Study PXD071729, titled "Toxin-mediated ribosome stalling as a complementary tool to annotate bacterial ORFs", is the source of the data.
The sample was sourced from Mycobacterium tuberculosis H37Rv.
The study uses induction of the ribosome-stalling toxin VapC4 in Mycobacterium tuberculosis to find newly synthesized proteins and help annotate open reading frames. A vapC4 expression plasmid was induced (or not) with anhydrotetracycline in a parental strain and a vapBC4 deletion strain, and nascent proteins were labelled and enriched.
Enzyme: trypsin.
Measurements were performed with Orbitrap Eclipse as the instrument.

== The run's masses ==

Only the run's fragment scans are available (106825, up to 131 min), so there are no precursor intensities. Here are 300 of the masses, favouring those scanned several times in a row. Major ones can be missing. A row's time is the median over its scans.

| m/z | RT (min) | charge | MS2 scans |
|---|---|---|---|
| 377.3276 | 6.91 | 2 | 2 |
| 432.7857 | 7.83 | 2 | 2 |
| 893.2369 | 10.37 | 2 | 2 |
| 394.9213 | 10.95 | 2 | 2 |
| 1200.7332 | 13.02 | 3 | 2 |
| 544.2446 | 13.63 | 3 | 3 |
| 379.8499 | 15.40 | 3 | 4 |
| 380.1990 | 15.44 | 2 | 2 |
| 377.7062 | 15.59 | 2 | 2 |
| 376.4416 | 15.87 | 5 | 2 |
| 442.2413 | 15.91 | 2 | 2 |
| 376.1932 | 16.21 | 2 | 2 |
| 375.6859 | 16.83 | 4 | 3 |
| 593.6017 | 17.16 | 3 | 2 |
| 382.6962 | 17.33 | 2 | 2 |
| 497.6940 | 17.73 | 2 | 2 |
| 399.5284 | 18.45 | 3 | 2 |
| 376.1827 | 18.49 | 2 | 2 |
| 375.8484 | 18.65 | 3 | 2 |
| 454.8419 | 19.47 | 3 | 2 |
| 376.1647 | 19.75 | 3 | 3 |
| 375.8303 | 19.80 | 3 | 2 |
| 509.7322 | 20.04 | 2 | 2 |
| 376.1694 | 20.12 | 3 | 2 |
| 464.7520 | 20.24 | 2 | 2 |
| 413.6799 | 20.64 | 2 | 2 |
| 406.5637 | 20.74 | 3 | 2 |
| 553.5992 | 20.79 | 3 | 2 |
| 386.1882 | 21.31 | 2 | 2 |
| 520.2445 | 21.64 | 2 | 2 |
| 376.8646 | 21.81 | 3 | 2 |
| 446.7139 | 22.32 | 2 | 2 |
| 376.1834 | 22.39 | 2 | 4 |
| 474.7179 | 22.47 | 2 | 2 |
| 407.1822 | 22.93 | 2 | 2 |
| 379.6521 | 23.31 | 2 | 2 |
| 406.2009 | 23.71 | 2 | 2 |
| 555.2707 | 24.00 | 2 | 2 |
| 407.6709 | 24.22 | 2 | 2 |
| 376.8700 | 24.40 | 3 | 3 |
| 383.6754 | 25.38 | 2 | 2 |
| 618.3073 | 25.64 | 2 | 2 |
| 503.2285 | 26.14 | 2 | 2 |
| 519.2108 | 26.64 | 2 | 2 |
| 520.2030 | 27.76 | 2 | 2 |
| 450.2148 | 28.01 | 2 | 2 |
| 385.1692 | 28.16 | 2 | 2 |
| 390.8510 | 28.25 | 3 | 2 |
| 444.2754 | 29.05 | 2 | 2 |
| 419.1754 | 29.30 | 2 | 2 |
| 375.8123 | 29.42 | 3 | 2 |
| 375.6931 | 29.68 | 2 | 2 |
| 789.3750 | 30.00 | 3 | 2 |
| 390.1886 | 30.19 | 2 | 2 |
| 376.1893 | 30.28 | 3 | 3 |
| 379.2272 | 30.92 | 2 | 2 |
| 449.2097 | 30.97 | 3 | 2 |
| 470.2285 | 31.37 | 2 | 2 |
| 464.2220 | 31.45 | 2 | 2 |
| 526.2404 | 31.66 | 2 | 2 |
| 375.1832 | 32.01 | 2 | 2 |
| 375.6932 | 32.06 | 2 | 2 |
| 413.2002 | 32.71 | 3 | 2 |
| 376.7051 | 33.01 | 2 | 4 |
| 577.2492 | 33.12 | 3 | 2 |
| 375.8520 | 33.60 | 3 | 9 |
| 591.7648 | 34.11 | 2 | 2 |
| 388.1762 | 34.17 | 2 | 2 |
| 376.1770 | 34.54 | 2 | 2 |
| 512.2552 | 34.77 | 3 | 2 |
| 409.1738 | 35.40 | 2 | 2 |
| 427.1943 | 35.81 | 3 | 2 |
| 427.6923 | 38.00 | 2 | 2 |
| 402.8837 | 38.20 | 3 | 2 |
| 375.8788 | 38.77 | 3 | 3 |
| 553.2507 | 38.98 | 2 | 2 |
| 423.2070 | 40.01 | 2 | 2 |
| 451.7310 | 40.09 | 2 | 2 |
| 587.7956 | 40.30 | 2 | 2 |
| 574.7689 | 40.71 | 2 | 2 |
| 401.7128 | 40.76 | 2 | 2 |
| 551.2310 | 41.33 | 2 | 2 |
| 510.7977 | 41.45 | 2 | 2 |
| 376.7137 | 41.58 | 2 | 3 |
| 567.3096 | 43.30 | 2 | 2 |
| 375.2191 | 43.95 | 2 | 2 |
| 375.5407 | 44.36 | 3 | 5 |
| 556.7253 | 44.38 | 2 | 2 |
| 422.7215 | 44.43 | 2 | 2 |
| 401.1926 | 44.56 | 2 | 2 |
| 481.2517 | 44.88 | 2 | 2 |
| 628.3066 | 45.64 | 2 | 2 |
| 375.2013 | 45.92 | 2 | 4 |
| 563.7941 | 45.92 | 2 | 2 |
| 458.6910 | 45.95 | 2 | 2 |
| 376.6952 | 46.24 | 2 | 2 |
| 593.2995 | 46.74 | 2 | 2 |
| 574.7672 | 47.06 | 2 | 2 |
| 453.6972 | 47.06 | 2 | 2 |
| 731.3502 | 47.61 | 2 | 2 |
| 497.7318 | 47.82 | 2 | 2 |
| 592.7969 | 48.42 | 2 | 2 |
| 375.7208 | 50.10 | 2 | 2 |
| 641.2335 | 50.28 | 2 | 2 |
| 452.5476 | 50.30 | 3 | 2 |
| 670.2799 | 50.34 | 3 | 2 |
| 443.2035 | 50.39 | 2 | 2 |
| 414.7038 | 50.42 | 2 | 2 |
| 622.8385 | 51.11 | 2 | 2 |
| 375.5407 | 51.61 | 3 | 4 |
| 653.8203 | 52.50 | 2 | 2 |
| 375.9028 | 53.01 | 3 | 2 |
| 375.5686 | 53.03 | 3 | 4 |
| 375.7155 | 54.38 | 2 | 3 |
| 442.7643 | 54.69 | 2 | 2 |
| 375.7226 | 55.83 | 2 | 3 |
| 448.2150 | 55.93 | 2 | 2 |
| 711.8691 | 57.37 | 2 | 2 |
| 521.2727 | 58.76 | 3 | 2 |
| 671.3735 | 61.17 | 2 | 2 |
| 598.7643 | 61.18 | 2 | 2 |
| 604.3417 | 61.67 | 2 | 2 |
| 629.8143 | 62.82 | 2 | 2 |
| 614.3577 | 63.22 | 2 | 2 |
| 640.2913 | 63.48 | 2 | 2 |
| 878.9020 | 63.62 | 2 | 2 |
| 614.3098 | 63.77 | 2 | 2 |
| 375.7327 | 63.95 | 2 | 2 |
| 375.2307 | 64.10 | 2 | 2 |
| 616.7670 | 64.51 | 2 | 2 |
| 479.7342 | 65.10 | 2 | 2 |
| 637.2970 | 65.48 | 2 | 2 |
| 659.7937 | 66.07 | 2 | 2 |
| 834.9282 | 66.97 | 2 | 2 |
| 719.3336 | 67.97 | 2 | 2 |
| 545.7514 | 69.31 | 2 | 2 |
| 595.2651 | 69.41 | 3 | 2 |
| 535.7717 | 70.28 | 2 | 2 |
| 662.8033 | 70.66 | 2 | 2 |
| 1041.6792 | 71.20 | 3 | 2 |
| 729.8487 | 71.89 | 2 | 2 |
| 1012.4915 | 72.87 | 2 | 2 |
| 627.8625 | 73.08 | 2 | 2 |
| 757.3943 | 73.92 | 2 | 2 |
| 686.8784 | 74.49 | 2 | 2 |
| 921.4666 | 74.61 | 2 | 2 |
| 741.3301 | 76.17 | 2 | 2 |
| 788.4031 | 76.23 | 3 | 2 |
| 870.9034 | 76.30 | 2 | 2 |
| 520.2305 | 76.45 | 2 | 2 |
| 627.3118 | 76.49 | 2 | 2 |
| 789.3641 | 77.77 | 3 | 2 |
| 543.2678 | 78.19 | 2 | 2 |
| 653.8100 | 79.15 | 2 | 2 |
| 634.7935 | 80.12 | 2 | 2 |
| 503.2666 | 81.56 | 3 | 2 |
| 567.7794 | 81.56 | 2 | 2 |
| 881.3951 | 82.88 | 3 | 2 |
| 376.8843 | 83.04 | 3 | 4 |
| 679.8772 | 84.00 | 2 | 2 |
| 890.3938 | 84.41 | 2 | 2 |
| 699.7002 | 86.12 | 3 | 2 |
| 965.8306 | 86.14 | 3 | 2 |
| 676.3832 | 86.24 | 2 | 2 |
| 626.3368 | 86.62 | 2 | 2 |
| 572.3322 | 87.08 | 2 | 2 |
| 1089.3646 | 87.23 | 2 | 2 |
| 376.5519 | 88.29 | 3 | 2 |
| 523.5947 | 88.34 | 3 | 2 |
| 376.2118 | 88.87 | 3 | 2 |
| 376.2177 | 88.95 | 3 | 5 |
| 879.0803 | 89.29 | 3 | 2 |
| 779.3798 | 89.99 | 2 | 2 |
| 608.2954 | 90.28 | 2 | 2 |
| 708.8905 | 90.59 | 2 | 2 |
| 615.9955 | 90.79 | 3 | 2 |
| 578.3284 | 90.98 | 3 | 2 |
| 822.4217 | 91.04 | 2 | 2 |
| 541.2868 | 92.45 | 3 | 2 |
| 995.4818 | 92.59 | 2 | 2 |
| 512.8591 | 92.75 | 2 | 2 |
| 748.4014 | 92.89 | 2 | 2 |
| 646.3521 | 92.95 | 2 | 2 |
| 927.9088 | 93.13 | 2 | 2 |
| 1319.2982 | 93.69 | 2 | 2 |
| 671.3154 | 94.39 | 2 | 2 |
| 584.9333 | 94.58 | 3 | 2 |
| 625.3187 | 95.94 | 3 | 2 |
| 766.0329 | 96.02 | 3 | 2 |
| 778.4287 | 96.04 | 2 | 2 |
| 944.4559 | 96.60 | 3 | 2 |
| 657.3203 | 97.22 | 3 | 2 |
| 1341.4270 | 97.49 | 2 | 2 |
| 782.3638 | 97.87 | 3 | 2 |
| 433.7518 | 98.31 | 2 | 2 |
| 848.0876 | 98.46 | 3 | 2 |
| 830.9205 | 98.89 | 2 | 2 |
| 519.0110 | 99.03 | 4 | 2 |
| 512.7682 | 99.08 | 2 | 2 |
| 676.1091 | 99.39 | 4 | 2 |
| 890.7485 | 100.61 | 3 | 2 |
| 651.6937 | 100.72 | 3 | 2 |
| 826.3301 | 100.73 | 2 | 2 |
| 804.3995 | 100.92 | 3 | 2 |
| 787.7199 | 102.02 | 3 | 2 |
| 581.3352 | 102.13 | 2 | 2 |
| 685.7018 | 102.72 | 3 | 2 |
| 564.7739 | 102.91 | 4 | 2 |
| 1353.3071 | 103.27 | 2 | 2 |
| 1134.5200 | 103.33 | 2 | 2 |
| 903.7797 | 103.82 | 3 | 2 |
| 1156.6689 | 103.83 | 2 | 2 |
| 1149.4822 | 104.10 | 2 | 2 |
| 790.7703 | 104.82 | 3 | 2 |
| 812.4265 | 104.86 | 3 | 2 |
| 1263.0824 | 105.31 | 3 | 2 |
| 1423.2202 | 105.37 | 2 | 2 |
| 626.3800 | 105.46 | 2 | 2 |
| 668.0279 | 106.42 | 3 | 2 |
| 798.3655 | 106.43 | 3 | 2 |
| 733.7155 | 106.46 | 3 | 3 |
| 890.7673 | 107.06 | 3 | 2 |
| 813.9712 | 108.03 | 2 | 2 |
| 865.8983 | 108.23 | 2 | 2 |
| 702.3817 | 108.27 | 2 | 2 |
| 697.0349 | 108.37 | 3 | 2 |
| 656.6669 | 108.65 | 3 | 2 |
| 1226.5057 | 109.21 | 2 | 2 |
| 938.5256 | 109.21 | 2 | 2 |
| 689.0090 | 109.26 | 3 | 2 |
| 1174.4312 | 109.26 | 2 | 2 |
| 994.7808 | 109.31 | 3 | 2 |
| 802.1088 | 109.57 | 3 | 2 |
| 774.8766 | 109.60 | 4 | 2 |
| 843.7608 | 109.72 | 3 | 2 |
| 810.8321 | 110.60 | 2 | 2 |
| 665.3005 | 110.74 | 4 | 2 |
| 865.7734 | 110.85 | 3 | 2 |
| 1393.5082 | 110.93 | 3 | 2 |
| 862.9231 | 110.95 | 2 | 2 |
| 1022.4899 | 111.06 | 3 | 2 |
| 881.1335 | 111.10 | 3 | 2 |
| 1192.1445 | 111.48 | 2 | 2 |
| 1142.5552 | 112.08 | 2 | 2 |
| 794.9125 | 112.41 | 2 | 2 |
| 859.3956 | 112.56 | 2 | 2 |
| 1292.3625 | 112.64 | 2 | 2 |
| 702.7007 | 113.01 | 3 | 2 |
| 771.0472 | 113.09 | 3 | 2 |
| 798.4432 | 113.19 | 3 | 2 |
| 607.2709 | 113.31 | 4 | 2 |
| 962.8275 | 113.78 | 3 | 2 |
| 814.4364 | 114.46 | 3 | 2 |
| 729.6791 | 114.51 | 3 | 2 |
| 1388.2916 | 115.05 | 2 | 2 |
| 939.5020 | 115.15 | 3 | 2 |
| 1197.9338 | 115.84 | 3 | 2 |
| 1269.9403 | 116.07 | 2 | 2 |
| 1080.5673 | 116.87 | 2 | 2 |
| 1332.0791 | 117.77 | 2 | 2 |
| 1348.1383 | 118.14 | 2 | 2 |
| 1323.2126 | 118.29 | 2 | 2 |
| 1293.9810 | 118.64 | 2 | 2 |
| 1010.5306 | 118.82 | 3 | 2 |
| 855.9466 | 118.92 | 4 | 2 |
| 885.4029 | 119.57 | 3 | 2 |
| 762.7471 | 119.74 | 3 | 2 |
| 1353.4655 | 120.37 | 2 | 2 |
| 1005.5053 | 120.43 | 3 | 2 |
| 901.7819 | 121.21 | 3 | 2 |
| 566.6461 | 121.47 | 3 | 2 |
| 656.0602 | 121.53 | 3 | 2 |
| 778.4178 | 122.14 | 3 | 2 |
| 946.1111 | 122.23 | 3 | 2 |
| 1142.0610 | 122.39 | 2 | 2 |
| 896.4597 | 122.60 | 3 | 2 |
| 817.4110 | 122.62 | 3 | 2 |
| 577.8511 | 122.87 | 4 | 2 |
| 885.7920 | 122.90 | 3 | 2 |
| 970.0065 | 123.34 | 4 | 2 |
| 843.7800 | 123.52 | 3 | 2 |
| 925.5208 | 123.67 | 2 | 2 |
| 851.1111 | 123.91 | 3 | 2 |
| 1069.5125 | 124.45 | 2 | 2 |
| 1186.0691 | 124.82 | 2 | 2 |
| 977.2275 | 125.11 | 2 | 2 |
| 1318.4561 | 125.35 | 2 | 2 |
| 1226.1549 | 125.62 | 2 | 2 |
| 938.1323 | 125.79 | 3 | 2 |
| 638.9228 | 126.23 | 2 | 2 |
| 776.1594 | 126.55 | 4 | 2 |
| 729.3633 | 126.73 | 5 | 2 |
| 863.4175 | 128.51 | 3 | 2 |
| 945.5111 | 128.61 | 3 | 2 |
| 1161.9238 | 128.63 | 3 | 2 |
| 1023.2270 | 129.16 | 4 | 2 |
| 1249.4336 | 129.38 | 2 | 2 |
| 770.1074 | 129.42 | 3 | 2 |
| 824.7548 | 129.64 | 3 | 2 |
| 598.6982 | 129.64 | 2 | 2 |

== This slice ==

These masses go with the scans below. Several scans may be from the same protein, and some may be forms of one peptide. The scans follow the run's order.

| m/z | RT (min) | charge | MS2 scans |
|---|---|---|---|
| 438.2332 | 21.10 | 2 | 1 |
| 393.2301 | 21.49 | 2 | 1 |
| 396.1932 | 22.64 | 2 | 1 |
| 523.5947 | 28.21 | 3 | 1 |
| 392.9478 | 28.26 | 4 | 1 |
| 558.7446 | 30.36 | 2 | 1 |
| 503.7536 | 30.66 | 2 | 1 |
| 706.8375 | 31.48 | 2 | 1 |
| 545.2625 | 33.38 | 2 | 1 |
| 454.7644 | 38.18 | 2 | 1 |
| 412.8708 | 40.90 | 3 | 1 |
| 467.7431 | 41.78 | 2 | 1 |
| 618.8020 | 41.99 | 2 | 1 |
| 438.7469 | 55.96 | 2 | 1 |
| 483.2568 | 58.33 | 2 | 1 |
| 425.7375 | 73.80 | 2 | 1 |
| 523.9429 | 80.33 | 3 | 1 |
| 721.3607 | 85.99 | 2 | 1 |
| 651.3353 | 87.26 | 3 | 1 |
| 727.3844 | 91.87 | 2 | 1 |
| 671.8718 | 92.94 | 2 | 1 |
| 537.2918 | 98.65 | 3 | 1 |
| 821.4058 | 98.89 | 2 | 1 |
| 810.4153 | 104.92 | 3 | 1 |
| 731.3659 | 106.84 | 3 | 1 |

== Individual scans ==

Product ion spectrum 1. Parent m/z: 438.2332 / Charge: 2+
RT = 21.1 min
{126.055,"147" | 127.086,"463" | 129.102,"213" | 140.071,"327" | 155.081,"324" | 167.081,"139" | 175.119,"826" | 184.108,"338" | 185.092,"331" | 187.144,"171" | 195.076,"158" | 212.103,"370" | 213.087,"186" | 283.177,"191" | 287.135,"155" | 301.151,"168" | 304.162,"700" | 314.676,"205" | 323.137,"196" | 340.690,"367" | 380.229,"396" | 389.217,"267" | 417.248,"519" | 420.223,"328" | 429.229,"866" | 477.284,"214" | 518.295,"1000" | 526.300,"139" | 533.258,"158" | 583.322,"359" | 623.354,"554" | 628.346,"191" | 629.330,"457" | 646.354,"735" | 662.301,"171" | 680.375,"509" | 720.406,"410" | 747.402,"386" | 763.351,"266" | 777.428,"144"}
Ion assignments: 175.119 [y1+]; 304.162 [y2+]; 417.248 [y3+]; 518.295 [y4+]; 646.354 [y5+]; 747.402 [y6+]; 287.135 [y2-NH3+]; 628.346 [y5-H2O+]; 629.330 [y5-NH3+]; 314.676 [y5-H2O++]; 212.103 [b2-H2O+]; 213.087 [b2-NH3+]; 429.229 [p-H2O++]
Top hit: QTQTIER, probability 0.99
Source protein: DUF3039 domain-containing protein (Rv2708c, I6X562)

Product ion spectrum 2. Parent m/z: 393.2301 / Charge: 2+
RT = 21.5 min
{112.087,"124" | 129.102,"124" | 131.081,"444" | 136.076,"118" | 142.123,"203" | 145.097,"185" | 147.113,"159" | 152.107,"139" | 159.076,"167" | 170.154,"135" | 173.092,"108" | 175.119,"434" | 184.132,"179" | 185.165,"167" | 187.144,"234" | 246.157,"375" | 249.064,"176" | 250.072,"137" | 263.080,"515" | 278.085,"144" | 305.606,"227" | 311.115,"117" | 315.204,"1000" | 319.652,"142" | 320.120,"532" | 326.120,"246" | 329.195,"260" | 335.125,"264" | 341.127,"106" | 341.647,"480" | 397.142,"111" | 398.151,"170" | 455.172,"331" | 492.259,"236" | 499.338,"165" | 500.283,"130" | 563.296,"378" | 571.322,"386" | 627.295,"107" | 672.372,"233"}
Ion assignments: 147.113 [y1+]; 315.204 [y3+]; 500.283 [y5+]; 571.322 [y6+]; 672.372 [y7+]; 129.102 [y1-H2O+]; 187.144 [a2+]
Top hit: LTAGQPAK, probability 0.99
Source protein: mannose-6-phosphate isomerase (manA, O05898)

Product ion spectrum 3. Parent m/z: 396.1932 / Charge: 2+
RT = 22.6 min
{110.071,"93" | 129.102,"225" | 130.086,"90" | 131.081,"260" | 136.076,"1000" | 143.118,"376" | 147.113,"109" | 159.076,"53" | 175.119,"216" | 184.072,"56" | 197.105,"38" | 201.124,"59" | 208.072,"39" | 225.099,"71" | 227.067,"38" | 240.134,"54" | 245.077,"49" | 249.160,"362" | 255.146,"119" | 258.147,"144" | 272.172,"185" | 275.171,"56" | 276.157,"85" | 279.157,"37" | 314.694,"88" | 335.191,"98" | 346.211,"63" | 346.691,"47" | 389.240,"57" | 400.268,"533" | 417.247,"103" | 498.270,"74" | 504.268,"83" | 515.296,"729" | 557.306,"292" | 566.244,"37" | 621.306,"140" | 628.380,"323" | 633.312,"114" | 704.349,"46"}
Ion assignments: 147.113 [y1+]; 276.157 [y2+]; 389.240 [y3+]; 504.268 [y4+]; 633.312 [y5+]; 704.349 [y6+]; 159.076 [b2+]; 129.102 [y1-H2O+]; 130.086 [y1-NH3+]; 258.147 [y2-H2O+]; 131.081 [a2+]
Top hit: SAEDLEK, probability 0.99
Source protein: Uncharacterized protein Rv2901c (Rv2901c, P9WL27)

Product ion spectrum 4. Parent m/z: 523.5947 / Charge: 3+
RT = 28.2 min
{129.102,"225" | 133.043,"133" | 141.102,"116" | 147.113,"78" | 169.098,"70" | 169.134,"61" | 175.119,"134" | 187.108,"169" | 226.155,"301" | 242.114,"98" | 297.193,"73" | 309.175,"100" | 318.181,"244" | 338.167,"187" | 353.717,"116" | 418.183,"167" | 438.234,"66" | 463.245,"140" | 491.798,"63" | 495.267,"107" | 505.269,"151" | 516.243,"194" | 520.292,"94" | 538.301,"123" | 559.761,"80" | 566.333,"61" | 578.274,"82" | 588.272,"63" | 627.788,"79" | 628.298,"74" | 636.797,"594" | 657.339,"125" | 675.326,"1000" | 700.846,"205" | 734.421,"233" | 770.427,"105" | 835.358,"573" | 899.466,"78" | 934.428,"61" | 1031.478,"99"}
Ion assignments: 175.119 [y1+]; 463.245 [y3+]; 578.274 [y4+]; 675.326 [y5+]; 338.167 [y5++]; 835.358 [y6+]; 418.183 [y6++]; 934.428 [y7+]; 1031.478 [y8+]; 516.243 [y8++]; 559.761 [y9++]; 588.272 [y10++]; 636.797 [y11++]; 700.846 [y12++]; 169.098 [b2+]; 297.193 [b3+]; 538.301 [b6+]; 318.181 [b7++]; 734.421 [b8+]; 627.788 [y11-H2O++]; 520.292 [b6-H2O+]; 309.175 [b7-H2O++]; 141.102 [a2+]; 226.155 [internal PK]; 242.114 [internal PGS]; 438.234 [internal PGSPV]; 133.043 [imm(C(cam))]
Top hit: APKPGSPVC[Carbamidomethyl]PDC[Carbamidomethyl]KR, probability 0.99
Source protein: DUF3039 domain-containing protein (Rv2708c, I6X562)

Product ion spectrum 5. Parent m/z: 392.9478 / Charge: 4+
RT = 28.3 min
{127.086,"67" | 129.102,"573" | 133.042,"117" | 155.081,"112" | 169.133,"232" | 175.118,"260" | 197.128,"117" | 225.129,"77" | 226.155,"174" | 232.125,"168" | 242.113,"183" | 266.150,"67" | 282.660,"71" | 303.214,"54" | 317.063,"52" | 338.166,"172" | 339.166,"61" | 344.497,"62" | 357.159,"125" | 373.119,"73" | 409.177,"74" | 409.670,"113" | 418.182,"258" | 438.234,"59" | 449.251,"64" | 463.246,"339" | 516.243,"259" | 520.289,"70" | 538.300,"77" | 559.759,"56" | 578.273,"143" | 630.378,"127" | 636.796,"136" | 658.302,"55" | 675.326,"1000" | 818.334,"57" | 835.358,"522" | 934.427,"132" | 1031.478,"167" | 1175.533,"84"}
Same neutral mass as scan 4, in a different charge state and at about the same time. Shared peaks include scan 4's y5++, y6+, y6++, y7+, y8+, y8++, y9++ and y11++.
Ion assignments: 175.118 [y1+]; 303.214 [y2+]; 463.246 [y3+]; 232.125 [y3++]; 578.273 [y4+]; 675.326 [y5+]; 338.166 [y5++]; 835.358 [y6+]; 418.182 [y6++]; 934.427 [y7+]; 1031.478 [y8+]; 516.243 [y8++]; 344.497 [y8+++]; 559.759 [y9++]; 1175.533 [y10+]; 636.796 [y11++]; 538.300 [b6+]; 658.302 [y5-NH3+]; 818.334 [y6-NH3+]; 409.177 [y6-H2O++]; 409.670 [y6-NH3++]; 520.289 [b6-H2O+]; 127.086 [internal PG-CO]; 155.081 [internal PG]; 169.133 [internal PV-CO]; 197.128 [internal PV]; 226.155 [internal PK]; 242.113 [internal PGS]; 339.166 [internal PGSP]; 357.159 [internal PVC[Carbamidomethyl]]; 373.119 [internal C[Carbamidomethyl]PD]; 438.234 [internal PGSPV]; 133.042 [imm(C(cam))]
Top hit: APKPGSPVC[Carbamidomethyl]PDC[Carbamidomethyl]KR, probability 0.99
Source protein: DUF3039 domain-containing protein (Rv2708c, I6X562)

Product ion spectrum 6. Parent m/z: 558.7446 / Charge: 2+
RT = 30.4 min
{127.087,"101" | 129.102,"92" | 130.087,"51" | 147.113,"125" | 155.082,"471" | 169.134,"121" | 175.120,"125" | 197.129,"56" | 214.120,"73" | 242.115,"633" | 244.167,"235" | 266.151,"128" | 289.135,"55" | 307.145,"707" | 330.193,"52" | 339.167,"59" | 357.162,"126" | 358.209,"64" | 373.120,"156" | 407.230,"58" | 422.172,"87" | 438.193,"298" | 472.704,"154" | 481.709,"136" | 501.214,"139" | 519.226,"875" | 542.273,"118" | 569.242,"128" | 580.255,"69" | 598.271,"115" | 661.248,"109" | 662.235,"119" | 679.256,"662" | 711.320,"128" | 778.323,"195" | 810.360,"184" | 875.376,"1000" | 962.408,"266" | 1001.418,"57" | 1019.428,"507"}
Ion assignments: 147.113 [y1+]; 307.145 [y2+]; 422.172 [y3+]; 519.226 [y4+]; 679.256 [y5+]; 778.323 [y6+]; 875.376 [y7+]; 438.193 [y7++]; 962.408 [y8+]; 481.709 [y8++]; 1019.428 [y9+]; 155.082 [b2+]; 242.115 [b3+]; 339.167 [b4+]; 598.271 [b6+]; 129.102 [y1-H2O+]; 130.087 [y1-NH3+]; 289.135 [y2-H2O+]; 501.214 [y4-H2O+]; 661.248 [y5-H2O+]; 662.235 [y5-NH3+]; 472.704 [y8-H2O++]; 1001.418 [y9-H2O+]; 580.255 [b6-H2O+]; 127.087 [a2+]; 214.120 [a3+]; 169.134 [internal PV-CO]; 197.129 [internal PV]; 357.162 [internal PVC[Carbamidomethyl]]; 373.120 [internal C[Carbamidomethyl]PD]; 569.242 [internal PVC[Carbamidomethyl]PD]
Top hit: PGSPVC[Carbamidomethyl]PDC[Carbamidomethyl]K, probability 0.99
Source protein: DUF3039 domain-containing protein (Rv2708c, I6X562)

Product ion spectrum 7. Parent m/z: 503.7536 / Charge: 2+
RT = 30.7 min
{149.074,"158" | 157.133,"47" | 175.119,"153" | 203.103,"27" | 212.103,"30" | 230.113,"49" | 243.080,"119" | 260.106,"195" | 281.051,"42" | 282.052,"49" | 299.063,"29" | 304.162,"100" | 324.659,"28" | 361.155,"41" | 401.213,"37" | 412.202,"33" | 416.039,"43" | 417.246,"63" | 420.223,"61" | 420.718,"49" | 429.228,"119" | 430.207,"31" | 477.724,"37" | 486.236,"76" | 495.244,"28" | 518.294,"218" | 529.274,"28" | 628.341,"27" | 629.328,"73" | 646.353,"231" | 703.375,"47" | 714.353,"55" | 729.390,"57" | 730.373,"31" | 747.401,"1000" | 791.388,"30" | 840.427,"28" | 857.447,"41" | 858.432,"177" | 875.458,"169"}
Compared with scan 1, the neutral mass is about 131.04 Da heavier. Recurring here: scan 1's y1+, y2+, y3+, y4+, y5+ and y6+.
Ion assignments: 175.119 [y1+]; 304.162 [y2+]; 417.246 [y3+]; 518.294 [y4+]; 646.353 [y5+]; 747.401 [y6+]; 875.458 [y7+]; 260.106 [b2+]; 361.155 [b3+]; 628.341 [y5-H2O+]; 629.328 [y5-NH3+]; 729.390 [y6-H2O+]; 730.373 [y6-NH3+]; 857.447 [y7-H2O+]; 858.432 [y7-NH3+]; 429.228 [y7-H2O++]; 243.080 [b2-NH3+]; 495.244 [p-NH3++]; 212.103 [internal QT-H2O]; 230.113 [internal QT]
Top hit: MQTQTIER, probability 0.99
Source protein: DUF3039 domain-containing protein (Rv2708c, I6X562)

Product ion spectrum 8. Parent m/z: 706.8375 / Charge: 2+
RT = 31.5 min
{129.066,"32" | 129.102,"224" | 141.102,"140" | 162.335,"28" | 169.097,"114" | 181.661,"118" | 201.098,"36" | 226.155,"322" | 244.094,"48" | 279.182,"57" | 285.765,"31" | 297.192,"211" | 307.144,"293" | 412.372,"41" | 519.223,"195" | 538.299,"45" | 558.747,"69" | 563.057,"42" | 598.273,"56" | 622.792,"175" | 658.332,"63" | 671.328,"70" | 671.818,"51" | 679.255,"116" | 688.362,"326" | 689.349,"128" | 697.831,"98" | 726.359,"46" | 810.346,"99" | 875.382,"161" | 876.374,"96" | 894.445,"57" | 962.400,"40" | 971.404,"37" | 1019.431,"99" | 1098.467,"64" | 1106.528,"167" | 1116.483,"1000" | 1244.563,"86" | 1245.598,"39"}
Compared with scan 5, this peptide measures about 156.10 Da lighter. Recurring here: that scan's b6+. Moved by the same mass: scan 5's y3+ to 307.144 (y2+ here), y5+ to 519.223 (y4+ here), y6+ to 679.255 (y5+ here), y8+ to 875.382 (y7+ here), y10+ to 1019.431 (y9+ here).
Ion assignments: 307.144 [y2+]; 519.223 [y4+]; 679.255 [y5+]; 875.382 [y7+]; 962.400 [y8+]; 1019.431 [y9+]; 1116.483 [y10+]; 558.747 [y10++]; 1244.563 [y11+]; 622.792 [y11++]; 671.328 [y12++]; 169.097 [b2+]; 297.192 [b3+]; 538.299 [b6+]; 894.445 [b9+]; 1106.528 [b11+]; 129.102 [y1-H2O+]; 1098.467 [y10-H2O+]; 279.182 [b3-H2O+]; 141.102 [a2+]; 697.831 [p-H2O++]; 226.155 [internal PK]
Top hit: APKPGSPVC[Carbamidomethyl]PDC[Carbamidomethyl]K, probability 0.99
Source protein: DUF3039 domain-containing protein (Rv2708c, I6X562)

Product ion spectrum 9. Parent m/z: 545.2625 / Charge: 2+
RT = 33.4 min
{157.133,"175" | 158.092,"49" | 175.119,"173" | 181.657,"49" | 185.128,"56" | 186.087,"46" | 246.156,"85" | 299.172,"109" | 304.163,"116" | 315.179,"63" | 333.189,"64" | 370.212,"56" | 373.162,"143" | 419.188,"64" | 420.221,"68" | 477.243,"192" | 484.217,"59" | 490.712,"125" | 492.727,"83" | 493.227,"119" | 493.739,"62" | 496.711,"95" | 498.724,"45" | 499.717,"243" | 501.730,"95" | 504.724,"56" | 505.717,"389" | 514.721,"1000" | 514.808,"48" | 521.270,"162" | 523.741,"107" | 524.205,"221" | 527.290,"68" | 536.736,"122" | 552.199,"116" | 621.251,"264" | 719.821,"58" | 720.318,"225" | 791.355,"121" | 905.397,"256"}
Ion assignments: 175.119 [y1+]; 304.163 [y2+]; 419.188 [y3+]; 621.251 [y5+]; 720.318 [y6+]; 791.355 [y7+]; 905.397 [y8+]; 185.128 [b2+]; 299.172 [b3+]; 370.212 [b4+]; 158.092 [y1-NH3+]; 157.133 [a2+]
Top hit: ALNAVSDDER, probability 0.99
Source protein: Anti-sigma-K factor RskA (rskA, P9WGX5)

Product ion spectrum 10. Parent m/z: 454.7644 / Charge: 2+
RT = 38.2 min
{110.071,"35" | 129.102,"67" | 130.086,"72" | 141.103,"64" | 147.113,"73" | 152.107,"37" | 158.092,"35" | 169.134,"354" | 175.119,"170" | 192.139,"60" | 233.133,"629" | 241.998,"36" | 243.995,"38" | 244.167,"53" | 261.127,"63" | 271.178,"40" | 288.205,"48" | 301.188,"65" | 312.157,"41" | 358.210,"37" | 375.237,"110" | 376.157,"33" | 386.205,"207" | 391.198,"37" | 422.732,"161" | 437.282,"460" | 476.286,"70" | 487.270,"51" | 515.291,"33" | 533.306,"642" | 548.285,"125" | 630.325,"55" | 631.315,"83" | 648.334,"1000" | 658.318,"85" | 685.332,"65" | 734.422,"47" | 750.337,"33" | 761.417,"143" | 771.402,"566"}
Ion assignments: 147.113 [y1+]; 548.285 [b4+]; 129.102 [y1-H2O+]; 130.086 [y1-NH3+]; 734.422 [y6-H2O+]; 631.315 [b5-H2O+]
Top hit: RIYDTLK, probability 0.90
Source protein: DUF3039 domain-containing protein (Rv2708c, I6X562)
Likely interfering peptide: M[Oxidation]IDGTSLR [z=2] - 175.119 [y1+]; 261.127 [b2+]; 288.205 [y2+]; 375.237 [y3+]; 376.157 [b3+]; 476.286 [y4+]; 533.306 [y5+]; 648.334 [y6+]; 761.417 [y7+]

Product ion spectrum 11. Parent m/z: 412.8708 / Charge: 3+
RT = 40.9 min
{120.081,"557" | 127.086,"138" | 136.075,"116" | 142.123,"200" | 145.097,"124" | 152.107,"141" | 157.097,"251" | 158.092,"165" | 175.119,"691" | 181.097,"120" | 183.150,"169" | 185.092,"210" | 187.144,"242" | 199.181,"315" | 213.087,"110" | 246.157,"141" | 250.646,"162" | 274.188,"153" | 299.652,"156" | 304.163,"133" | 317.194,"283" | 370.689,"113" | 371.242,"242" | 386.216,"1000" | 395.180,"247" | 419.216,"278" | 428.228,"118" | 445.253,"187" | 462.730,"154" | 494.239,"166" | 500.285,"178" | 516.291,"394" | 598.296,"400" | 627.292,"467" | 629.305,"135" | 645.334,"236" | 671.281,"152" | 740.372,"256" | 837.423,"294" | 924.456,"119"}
Ion assignments: 175.119 [y1+]; 246.157 [y2+]; 317.194 [y3+]; 445.253 [y4+]; 516.291 [y5+]; 645.334 [y6+]; 158.092 [y1-NH3+]; 428.228 [y4-NH3+]; 145.097 [a2+]; 120.081 [imm(F)]
Top hit: TAANSFEAQAAR, probability 0.99
Source protein: Fumarate hydratase class II (fumC, P9WN93)

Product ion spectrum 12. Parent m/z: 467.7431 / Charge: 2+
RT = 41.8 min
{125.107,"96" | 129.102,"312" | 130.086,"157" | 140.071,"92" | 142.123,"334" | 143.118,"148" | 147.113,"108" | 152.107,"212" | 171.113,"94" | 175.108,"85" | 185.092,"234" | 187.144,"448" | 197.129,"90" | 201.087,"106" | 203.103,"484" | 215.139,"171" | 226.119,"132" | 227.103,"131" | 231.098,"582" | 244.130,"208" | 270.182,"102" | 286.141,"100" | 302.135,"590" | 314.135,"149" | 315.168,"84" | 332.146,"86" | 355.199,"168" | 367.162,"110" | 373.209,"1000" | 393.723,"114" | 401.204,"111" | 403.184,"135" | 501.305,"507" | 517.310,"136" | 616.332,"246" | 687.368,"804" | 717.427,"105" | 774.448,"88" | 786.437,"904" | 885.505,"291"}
Ion assignments: 517.310 [y4+]; 717.427 [y6+]; 774.448 [y7+]
Top hit: C[Carbamidomethyl]GSLTLQR, probability 0.90
Source protein: mannose-6-phosphate isomerase (manA, O05898)

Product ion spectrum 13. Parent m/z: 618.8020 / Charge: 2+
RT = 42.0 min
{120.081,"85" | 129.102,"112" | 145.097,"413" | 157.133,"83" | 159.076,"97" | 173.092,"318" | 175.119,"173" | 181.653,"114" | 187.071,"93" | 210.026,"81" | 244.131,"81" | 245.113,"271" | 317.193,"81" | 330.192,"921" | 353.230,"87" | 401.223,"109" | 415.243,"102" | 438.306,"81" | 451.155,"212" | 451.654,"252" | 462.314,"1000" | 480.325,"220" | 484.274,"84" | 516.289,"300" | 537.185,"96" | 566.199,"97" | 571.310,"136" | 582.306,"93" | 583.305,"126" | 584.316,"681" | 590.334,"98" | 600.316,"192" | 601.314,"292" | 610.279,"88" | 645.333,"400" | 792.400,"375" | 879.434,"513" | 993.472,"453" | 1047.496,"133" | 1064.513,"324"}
The same neutral mass as scan 11, at another charge. Shared peaks include scan 11's y1+, y3+, y5+ and y6+.
Ion assignments: 175.119 [y1+]; 317.193 [y3+]; 516.289 [y5+]; 645.333 [y6+]; 792.400 [y7+]; 879.434 [y8+]; 993.472 [y9+]; 1064.513 [y10+]; 173.092 [b2+]; 244.131 [b3+]; 145.097 [a2+]; 120.081 [imm(F)]
Top hit: TAANSFEAQAAR, probability 0.99
Source protein: Fumarate hydratase class II (fumC, P9WN93)

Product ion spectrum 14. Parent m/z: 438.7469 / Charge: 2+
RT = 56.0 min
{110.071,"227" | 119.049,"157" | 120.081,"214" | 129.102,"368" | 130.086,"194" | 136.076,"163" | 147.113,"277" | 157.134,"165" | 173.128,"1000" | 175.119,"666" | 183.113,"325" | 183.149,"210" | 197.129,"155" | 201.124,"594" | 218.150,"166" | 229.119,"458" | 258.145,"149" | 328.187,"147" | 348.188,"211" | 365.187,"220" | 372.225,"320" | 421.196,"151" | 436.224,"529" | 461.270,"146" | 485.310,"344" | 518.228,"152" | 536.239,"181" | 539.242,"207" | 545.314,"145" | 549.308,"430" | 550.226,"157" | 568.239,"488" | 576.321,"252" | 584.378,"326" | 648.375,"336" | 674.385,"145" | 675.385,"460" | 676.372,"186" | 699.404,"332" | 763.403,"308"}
Ion assignments: 147.113 [y1+]; 218.150 [y2+]; 365.187 [y3+]; 436.224 [y4+]; 549.308 [y5+]; 648.375 [y6+]; 763.403 [y7+]; 229.119 [b2+]; 328.187 [b3+]; 129.102 [y1-H2O+]; 130.086 [y1-NH3+]; 372.225 [y4-CH4SO+]; 485.310 [y5-CH4SO+]; 584.378 [y6-CH4SO+]; 699.404 [y7-CH4SO+]; 201.124 [a2+]
Top hit: LDVLAM[Oxidation]AK, probability 0.99
Source protein: Fumarate hydratase class II (fumC, P9WN93)

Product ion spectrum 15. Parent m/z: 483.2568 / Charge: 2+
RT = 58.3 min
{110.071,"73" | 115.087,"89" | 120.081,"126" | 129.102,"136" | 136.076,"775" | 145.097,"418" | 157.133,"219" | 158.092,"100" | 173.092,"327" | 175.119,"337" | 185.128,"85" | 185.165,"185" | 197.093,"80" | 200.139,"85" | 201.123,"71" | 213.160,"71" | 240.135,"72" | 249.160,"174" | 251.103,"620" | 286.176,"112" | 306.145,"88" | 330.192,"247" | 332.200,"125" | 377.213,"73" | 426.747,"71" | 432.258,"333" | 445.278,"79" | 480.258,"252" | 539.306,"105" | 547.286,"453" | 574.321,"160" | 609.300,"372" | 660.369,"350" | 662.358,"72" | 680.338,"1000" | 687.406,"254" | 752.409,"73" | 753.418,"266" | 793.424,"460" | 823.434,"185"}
Ion assignments: 175.119 [y1+]; 480.258 [y4+]; 609.300 [y5+]; 680.338 [y6+]; 793.424 [y7+]; 173.092 [b2+]; 286.176 [b3+]; 158.092 [y1-NH3+]; 145.097 [a2+]; 306.145 [internal FTG]; 120.081 [imm(F)]
Top hit: TAIAEFTGR, probability 0.99
Source protein: mannose-6-phosphate isomerase (manA, O05898)

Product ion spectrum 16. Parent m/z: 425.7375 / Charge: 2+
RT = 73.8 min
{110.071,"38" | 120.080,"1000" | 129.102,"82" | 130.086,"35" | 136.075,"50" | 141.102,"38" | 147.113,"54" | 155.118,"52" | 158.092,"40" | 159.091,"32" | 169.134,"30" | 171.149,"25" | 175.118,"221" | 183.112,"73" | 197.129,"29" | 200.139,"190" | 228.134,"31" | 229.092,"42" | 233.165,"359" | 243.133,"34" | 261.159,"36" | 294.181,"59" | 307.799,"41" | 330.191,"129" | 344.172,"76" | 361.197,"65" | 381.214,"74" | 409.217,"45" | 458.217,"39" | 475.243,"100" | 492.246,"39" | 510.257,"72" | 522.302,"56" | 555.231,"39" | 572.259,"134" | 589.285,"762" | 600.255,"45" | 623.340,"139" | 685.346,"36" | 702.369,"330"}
Ion assignments: 147.113 [y1+]; 294.181 [y2+]; 381.214 [y3+]; 510.257 [y4+]; 623.340 [y5+]; 228.134 [b2+]; 129.102 [y1-H2O+]; 130.086 [y1-NH3+]; 492.246 [y4-H2O+]; 200.139 [a2+]; 120.080 [imm(F)]
Top hit: NILESFK, probability 0.99
Source protein: Fumarate hydratase class II (fumC, P9WN93)

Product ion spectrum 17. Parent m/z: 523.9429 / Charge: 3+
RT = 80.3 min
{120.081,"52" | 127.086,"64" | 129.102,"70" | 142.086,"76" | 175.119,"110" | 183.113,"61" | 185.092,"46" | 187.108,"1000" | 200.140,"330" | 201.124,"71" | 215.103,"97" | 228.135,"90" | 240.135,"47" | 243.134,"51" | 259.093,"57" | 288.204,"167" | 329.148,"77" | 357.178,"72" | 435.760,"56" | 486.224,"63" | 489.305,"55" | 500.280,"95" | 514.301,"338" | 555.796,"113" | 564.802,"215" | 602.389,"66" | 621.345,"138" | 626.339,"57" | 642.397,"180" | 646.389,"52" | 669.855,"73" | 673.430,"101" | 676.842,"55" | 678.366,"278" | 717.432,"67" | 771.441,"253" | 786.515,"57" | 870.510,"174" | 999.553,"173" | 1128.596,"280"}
Ion assignments: 175.119 [y1+]; 288.204 [y2+]; 514.301 [y4+]; 642.397 [y5+]; 771.441 [y6+]; 870.510 [y7+]; 435.760 [y7++]; 999.553 [y8+]; 500.280 [y8++]; 1128.596 [y9+]; 564.802 [y9++]; 621.345 [y10++]; 678.366 [y11++]; 215.103 [b2+]; 329.148 [b3+]; 555.796 [y9-H2O++]; 669.855 [y11-NH3++]; 187.108 [a2+]; 200.140 [internal NI-CO]; 228.135 [internal NI]; 243.134 [internal IE]; 259.093 [internal EE]; 357.178 [internal NIE]; 486.224 [internal NIEE]
Top hit: DVNIEEVEKPELR, probability 0.99
Source protein: Uncharacterized protein Rv2901c (Rv2901c, P9WL27)

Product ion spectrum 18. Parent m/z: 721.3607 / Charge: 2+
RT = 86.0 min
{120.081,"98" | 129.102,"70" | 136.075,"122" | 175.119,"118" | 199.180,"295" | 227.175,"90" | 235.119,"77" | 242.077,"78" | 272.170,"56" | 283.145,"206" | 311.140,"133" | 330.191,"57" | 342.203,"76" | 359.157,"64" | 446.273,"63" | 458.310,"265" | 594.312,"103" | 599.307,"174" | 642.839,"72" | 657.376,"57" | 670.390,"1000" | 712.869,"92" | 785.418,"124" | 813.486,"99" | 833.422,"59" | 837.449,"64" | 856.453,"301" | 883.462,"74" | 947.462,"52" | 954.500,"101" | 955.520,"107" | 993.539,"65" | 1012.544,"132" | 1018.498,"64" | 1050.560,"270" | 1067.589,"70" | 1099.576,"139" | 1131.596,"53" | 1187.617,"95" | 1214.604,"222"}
Ion assignments: 175.119 [y1+]; 272.170 [y2+]; 833.422 [y7+]; 947.462 [y8+]; 1018.498 [y9+]; 311.140 [b2+]; 883.462 [y8-CH4SO+]; 954.500 [y9-CH4SO+]; 1067.589 [y10-CH4SO+]; 283.145 [a2+]; 120.081 [imm(F)]; 136.075 [imm(Y)]
Top hit: FYLANSVEM[Oxidation]VPR, probability 0.99
Source protein: Uncharacterized protein Rv2901c (Rv2901c, P9WL27)
Likely interfering peptide: LLDSGVADPDAVLR [z=2] - 227.175 [b2+]; 342.203 [b3+]; 458.310 [y4+]; 670.390 [y6+]; 785.418 [y7+]; 856.453 [y8+]; 955.520 [y9+]; 1012.544 [y10+]; 1099.576 [y11+]; 1214.604 [y12+]

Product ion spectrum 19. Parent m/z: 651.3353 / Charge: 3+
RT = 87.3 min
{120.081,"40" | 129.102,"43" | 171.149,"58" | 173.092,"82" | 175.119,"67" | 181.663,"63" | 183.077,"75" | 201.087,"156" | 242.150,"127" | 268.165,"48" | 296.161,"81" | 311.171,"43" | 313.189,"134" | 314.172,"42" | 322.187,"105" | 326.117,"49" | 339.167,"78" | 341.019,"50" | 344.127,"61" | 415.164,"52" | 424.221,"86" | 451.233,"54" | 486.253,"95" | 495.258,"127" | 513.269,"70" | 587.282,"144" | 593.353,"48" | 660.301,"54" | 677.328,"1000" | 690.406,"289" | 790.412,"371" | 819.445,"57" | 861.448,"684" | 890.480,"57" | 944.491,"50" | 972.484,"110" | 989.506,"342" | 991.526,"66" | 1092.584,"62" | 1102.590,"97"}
Ion assignments: 175.119 [y1+]; 593.353 [y5+]; 690.406 [y6+]; 819.445 [y7+]; 890.480 [y8+]; 991.526 [y9+]; 1092.584 [y10+]; 861.448 [y17++]; 344.127 [b3-H2O+]; 415.164 [b4-H2O+]
Top hit: ETMAVVSAATTAEPPAHLR, probability 0.90
Source protein: Anti-sigma-K factor RskA (rskA, P9WGX5)
Likely interfering peptide: EALQALPEEFR [z=2] - 201.087 [b2+]; 314.172 [b3+]; 322.187 [y2+]; 513.269 [b5+]; 677.328 [y5+]; 790.412 [y6+]; 989.506 [y8+]; 1102.590 [y9+]

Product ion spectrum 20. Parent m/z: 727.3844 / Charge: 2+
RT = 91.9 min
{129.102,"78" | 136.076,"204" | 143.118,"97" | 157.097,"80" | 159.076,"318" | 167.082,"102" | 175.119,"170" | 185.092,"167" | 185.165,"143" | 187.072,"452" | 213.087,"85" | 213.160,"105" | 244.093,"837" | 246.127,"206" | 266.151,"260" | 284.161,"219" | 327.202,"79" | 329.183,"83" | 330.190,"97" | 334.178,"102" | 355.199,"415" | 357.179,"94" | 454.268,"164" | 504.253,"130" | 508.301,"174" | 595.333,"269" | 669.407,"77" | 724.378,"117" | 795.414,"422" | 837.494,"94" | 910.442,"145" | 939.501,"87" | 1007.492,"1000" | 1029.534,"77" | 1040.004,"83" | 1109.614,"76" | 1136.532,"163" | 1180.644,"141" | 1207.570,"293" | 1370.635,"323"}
Ion assignments: 175.119 [y1+]; 939.501 [y8+]; 1109.614 [y10+]; 1180.644 [y11+]; 246.127 [a2+]
Top hit: C[Carbamidomethyl]IAGLTANVEHLR, probability 0.90
Source protein: Fumarate hydratase class II (fumC, P9WN93)
Likely interfering peptide: DAGLPSVAVYAEPDAESPHVR [z=3] - 187.072 [b2+]; 244.093 [b3+]; 357.179 [b4+]; 508.301 [y4+]; 595.333 [y5+]; 724.378 [y6+]; 795.414 [y7+]; 910.442 [y8+]; 1007.492 [y9+]; 1136.532 [y10+]; 1207.570 [y11+]; 1370.635 [y12+]

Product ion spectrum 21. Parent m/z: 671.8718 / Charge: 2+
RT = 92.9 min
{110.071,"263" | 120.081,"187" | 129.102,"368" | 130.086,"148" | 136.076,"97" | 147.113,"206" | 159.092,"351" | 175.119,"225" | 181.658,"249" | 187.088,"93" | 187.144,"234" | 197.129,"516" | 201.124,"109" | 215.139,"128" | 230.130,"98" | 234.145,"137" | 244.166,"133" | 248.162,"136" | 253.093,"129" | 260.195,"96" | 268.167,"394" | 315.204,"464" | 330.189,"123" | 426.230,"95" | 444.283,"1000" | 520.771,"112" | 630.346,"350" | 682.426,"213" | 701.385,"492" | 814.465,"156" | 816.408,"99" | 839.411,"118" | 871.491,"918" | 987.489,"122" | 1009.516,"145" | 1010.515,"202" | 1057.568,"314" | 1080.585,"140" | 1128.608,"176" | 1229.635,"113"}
Ion assignments: 147.113 [y1+]; 260.195 [y2+]; 444.283 [y4+]; 630.346 [y6+]; 701.385 [y7+]; 814.465 [y8+]; 871.491 [y9+]; 1057.568 [y10+]; 1128.608 [y11+]; 215.139 [b2+]; 129.102 [y1-H2O+]; 130.086 [y1-NH3+]; 520.771 [y10-NH3++]; 197.129 [b2-H2O+]; 268.167 [b3-H2O+]; 187.144 [a2+]; 201.124 [internal SL]; 159.092 [imm(W)]
Top hit: ITAWGLAGEPSLK, probability 0.99
Source protein: Putative acyl-[acyl-carrier-protein] desaturase DesA2 (desA2, P9WNZ5)

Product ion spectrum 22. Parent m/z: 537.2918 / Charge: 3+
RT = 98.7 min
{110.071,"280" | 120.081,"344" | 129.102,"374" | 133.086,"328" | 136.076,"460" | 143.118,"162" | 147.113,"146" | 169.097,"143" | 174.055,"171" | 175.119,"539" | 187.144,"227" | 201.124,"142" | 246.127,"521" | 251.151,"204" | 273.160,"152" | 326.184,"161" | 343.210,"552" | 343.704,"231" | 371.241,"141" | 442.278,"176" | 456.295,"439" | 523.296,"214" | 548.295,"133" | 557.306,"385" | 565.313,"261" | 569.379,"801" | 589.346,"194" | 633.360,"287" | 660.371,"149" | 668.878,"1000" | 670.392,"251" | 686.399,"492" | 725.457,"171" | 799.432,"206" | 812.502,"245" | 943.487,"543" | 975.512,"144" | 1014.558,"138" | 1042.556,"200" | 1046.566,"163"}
Ion assignments: 175.119 [y1+]; 548.295 [y9++]; 633.360 [y11++]; 668.878 [y12++]; 660.371 [y12-NH3++]; 246.127 [a2+]; 110.071 [imm(H)]
Top hit: C[Carbamidomethyl]IAGLTANVEHLRR, probability 0.90
Source protein: Fumarate hydratase class II (fumC, P9WN93)
Likely interfering peptide: SREALIESGVLIPAR [z=3] - 343.210 [y3+]; 456.295 [y4+]; 557.306 [b5+]; 569.379 [y5+]; 670.392 [b6+]; 799.432 [b7+]; 812.502 [y8+]; 943.487 [b9+]; 1042.556 [b10+]

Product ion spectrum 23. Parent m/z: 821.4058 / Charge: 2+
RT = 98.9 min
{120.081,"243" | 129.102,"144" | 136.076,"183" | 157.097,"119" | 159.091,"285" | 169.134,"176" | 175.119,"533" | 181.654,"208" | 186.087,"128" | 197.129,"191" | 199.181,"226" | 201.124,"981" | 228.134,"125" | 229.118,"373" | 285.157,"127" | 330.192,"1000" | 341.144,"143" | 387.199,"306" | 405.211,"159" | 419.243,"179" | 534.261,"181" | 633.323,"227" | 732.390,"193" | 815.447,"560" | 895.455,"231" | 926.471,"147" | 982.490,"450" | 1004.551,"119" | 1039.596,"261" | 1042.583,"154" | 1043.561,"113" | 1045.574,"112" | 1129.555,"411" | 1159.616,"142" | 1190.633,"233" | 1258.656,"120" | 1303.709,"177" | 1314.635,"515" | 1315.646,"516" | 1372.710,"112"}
Ion assignments: 175.119 [y1+]; 405.211 [y3+]; 633.323 [y5+]; 732.390 [y6+]; 895.455 [y7+]; 982.490 [y8+]; 1129.555 [y9+]; 1314.635 [y11+]; 229.118 [b2+]; 387.199 [y3-H2O+]; 201.124 [a2+]; 129.102 [internal VG-CO]; 157.097 [internal VG]; 186.087 [internal GQ]; 285.157 [internal VGQ]; 120.081 [imm(F)]; 136.076 [imm(Y)]; 1315.646 [y11+ isotope]
Top hit: DIVGQFSYVVETER, probability 0.90
Source protein: Uncharacterized protein Rv2901c (Rv2901c, P9WL27)

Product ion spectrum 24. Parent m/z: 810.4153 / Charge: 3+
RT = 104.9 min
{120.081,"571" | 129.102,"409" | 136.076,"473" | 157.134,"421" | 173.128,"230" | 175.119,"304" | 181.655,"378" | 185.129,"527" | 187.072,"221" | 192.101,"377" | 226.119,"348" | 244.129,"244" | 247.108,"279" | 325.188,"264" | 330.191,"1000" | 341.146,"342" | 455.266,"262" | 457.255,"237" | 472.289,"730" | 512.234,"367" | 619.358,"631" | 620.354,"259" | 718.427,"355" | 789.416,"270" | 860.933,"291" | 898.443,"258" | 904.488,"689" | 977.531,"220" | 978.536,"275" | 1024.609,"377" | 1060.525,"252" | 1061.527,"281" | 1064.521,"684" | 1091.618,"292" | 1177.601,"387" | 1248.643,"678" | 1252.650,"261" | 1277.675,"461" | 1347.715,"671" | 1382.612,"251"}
Ion assignments: 175.119 [y1+]; 472.289 [y4+]; 619.358 [y5+]; 718.427 [y6+]; 904.488 [y8+]; 1064.521 [y9+]; 1177.601 [y10+]; 1248.643 [y11+]; 1347.715 [y12+]; 185.129 [b2+]; 1252.650 [b13+]; 455.266 [y4-NH3+]; 157.134 [a2+]; 187.072 [internal GE]; 120.081 [imm(F)]
Top hit: IAESAVMGSHVVALC[Carbamidomethyl]GEVFPVTR, probability 0.90
Source protein: DUF3039 domain-containing protein (Rv2708c, I6X562)

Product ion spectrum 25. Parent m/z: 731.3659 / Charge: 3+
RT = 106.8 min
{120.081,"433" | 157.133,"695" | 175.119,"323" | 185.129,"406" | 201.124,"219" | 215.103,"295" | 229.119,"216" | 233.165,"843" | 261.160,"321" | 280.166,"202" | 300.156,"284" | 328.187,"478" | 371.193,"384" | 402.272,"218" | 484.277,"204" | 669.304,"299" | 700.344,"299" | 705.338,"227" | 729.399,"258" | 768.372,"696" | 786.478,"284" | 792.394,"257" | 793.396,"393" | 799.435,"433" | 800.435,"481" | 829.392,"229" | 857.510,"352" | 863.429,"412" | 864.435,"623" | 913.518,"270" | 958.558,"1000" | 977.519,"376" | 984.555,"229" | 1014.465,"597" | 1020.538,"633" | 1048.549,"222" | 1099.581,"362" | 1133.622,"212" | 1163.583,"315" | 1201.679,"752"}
Ion assignments: 175.119 [y1+]; 700.344 [y6+]; 829.392 [y7+]; 1014.465 [y9+]; 669.304 [b6+]; 768.372 [b7+]; 120.081 [imm(F)]
Top hit: THLMDAVPVTLGQEFSGYAR, probability 0.90
Source protein: Fumarate hydratase class II (fumC, P9WN93)
Likely interfering peptide: LFGSVTAADVVAAIK [z=2] - 261.160 [b2+]; 402.272 [y4+]; 786.478 [y8+]; 857.510 [y9+]; 958.558 [y10+]; 1201.679 [y13+]

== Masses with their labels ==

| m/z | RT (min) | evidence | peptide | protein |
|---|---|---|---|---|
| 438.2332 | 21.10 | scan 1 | QTQTIER | DUF3039 domain-containing protein (I6X562) |
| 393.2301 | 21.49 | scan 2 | LTAGQPAK | manA |
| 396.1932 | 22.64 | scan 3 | SAEDLEK | Rv2901c |
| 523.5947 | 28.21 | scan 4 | APKPGSPVC[Carbamidomethyl]PDC[Carbamidomethyl]KR | DUF3039 domain-containing protein (I6X562) |
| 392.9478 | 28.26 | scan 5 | APKPGSPVC[Carbamidomethyl]PDC[Carbamidomethyl]KR | DUF3039 domain-containing protein (I6X562) |
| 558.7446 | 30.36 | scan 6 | PGSPVC[Carbamidomethyl]PDC[Carbamidomethyl]K | DUF3039 domain-containing protein (I6X562) |
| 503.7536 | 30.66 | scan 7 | MQTQTIER | DUF3039 domain-containing protein (I6X562) |
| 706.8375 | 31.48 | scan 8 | APKPGSPVC[Carbamidomethyl]PDC[Carbamidomethyl]K | DUF3039 domain-containing protein (I6X562) |
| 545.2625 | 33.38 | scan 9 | ALNAVSDDER | rskA |
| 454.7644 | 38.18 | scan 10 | RIYDTLK | DUF3039 domain-containing protein (I6X562) |
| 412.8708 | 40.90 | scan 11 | TAANSFEAQAAR | fumC |
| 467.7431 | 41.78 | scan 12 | C[Carbamidomethyl]GSLTLQR | manA |
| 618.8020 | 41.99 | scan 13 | TAANSFEAQAAR | fumC |
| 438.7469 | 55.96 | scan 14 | LDVLAM[Oxidation]AK | fumC |
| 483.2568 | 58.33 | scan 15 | TAIAEFTGR | manA |
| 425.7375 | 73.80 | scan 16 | NILESFK | fumC |
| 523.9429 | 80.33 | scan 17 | DVNIEEVEKPELR | Rv2901c |
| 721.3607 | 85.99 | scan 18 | FYLANSVEM[Oxidation]VPR | Rv2901c |
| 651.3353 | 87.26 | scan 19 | ETMAVVSAATTAEPPAHLR | rskA |
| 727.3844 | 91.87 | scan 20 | C[Carbamidomethyl]IAGLTANVEHLR | fumC |
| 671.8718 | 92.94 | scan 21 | ITAWGLAGEPSLK | desA2 |
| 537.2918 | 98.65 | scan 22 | C[Carbamidomethyl]IAGLTANVEHLRR | fumC |
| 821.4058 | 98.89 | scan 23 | DIVGQFSYVVETER | Rv2901c |
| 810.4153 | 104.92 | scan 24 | IAESAVMGSHVVALC[Carbamidomethyl]GEVFPVTR | DUF3039 domain-containing protein (I6X562) |
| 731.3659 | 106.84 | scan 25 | THLMDAVPVTLGQEFSGYAR | fumC |

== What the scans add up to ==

- Scans 1, 4, 5, 6, 7, 8, 10 and 24: 7 peptides of DUF3039 domain-containing protein (Rv2708c, I6X562). These scans cover residues 4-11 and 38-80 of its 82 residues.
- Scans 2, 12 and 15: 3 peptides of mannose-6-phosphate isomerase (manA, O05898). These scans cover residues 17-25, 371-378 and 393-400 of its 408 residues.
- Scans 3, 17, 18 and 23: 4 peptides of Uncharacterized protein Rv2901c (Rv2901c, P9WL27). These scans cover residues 2-8, 23-36, 38-49 and 86-98 of its 101 residues.
- Scans 9 and 19: 2 peptides of Anti-sigma-K factor RskA (rskA, P9WGX5). These scans cover residues 17-26 and 53-71 of its 232 residues.
- Scans 11, 13, 14, 16, 20, 22 and 25: 6 peptides of Fumarate hydratase class II (fumC, P9WN93). These scans cover residues 186-205, 260-271, 368-374, 387-400 and 458-465 of its 474 residues.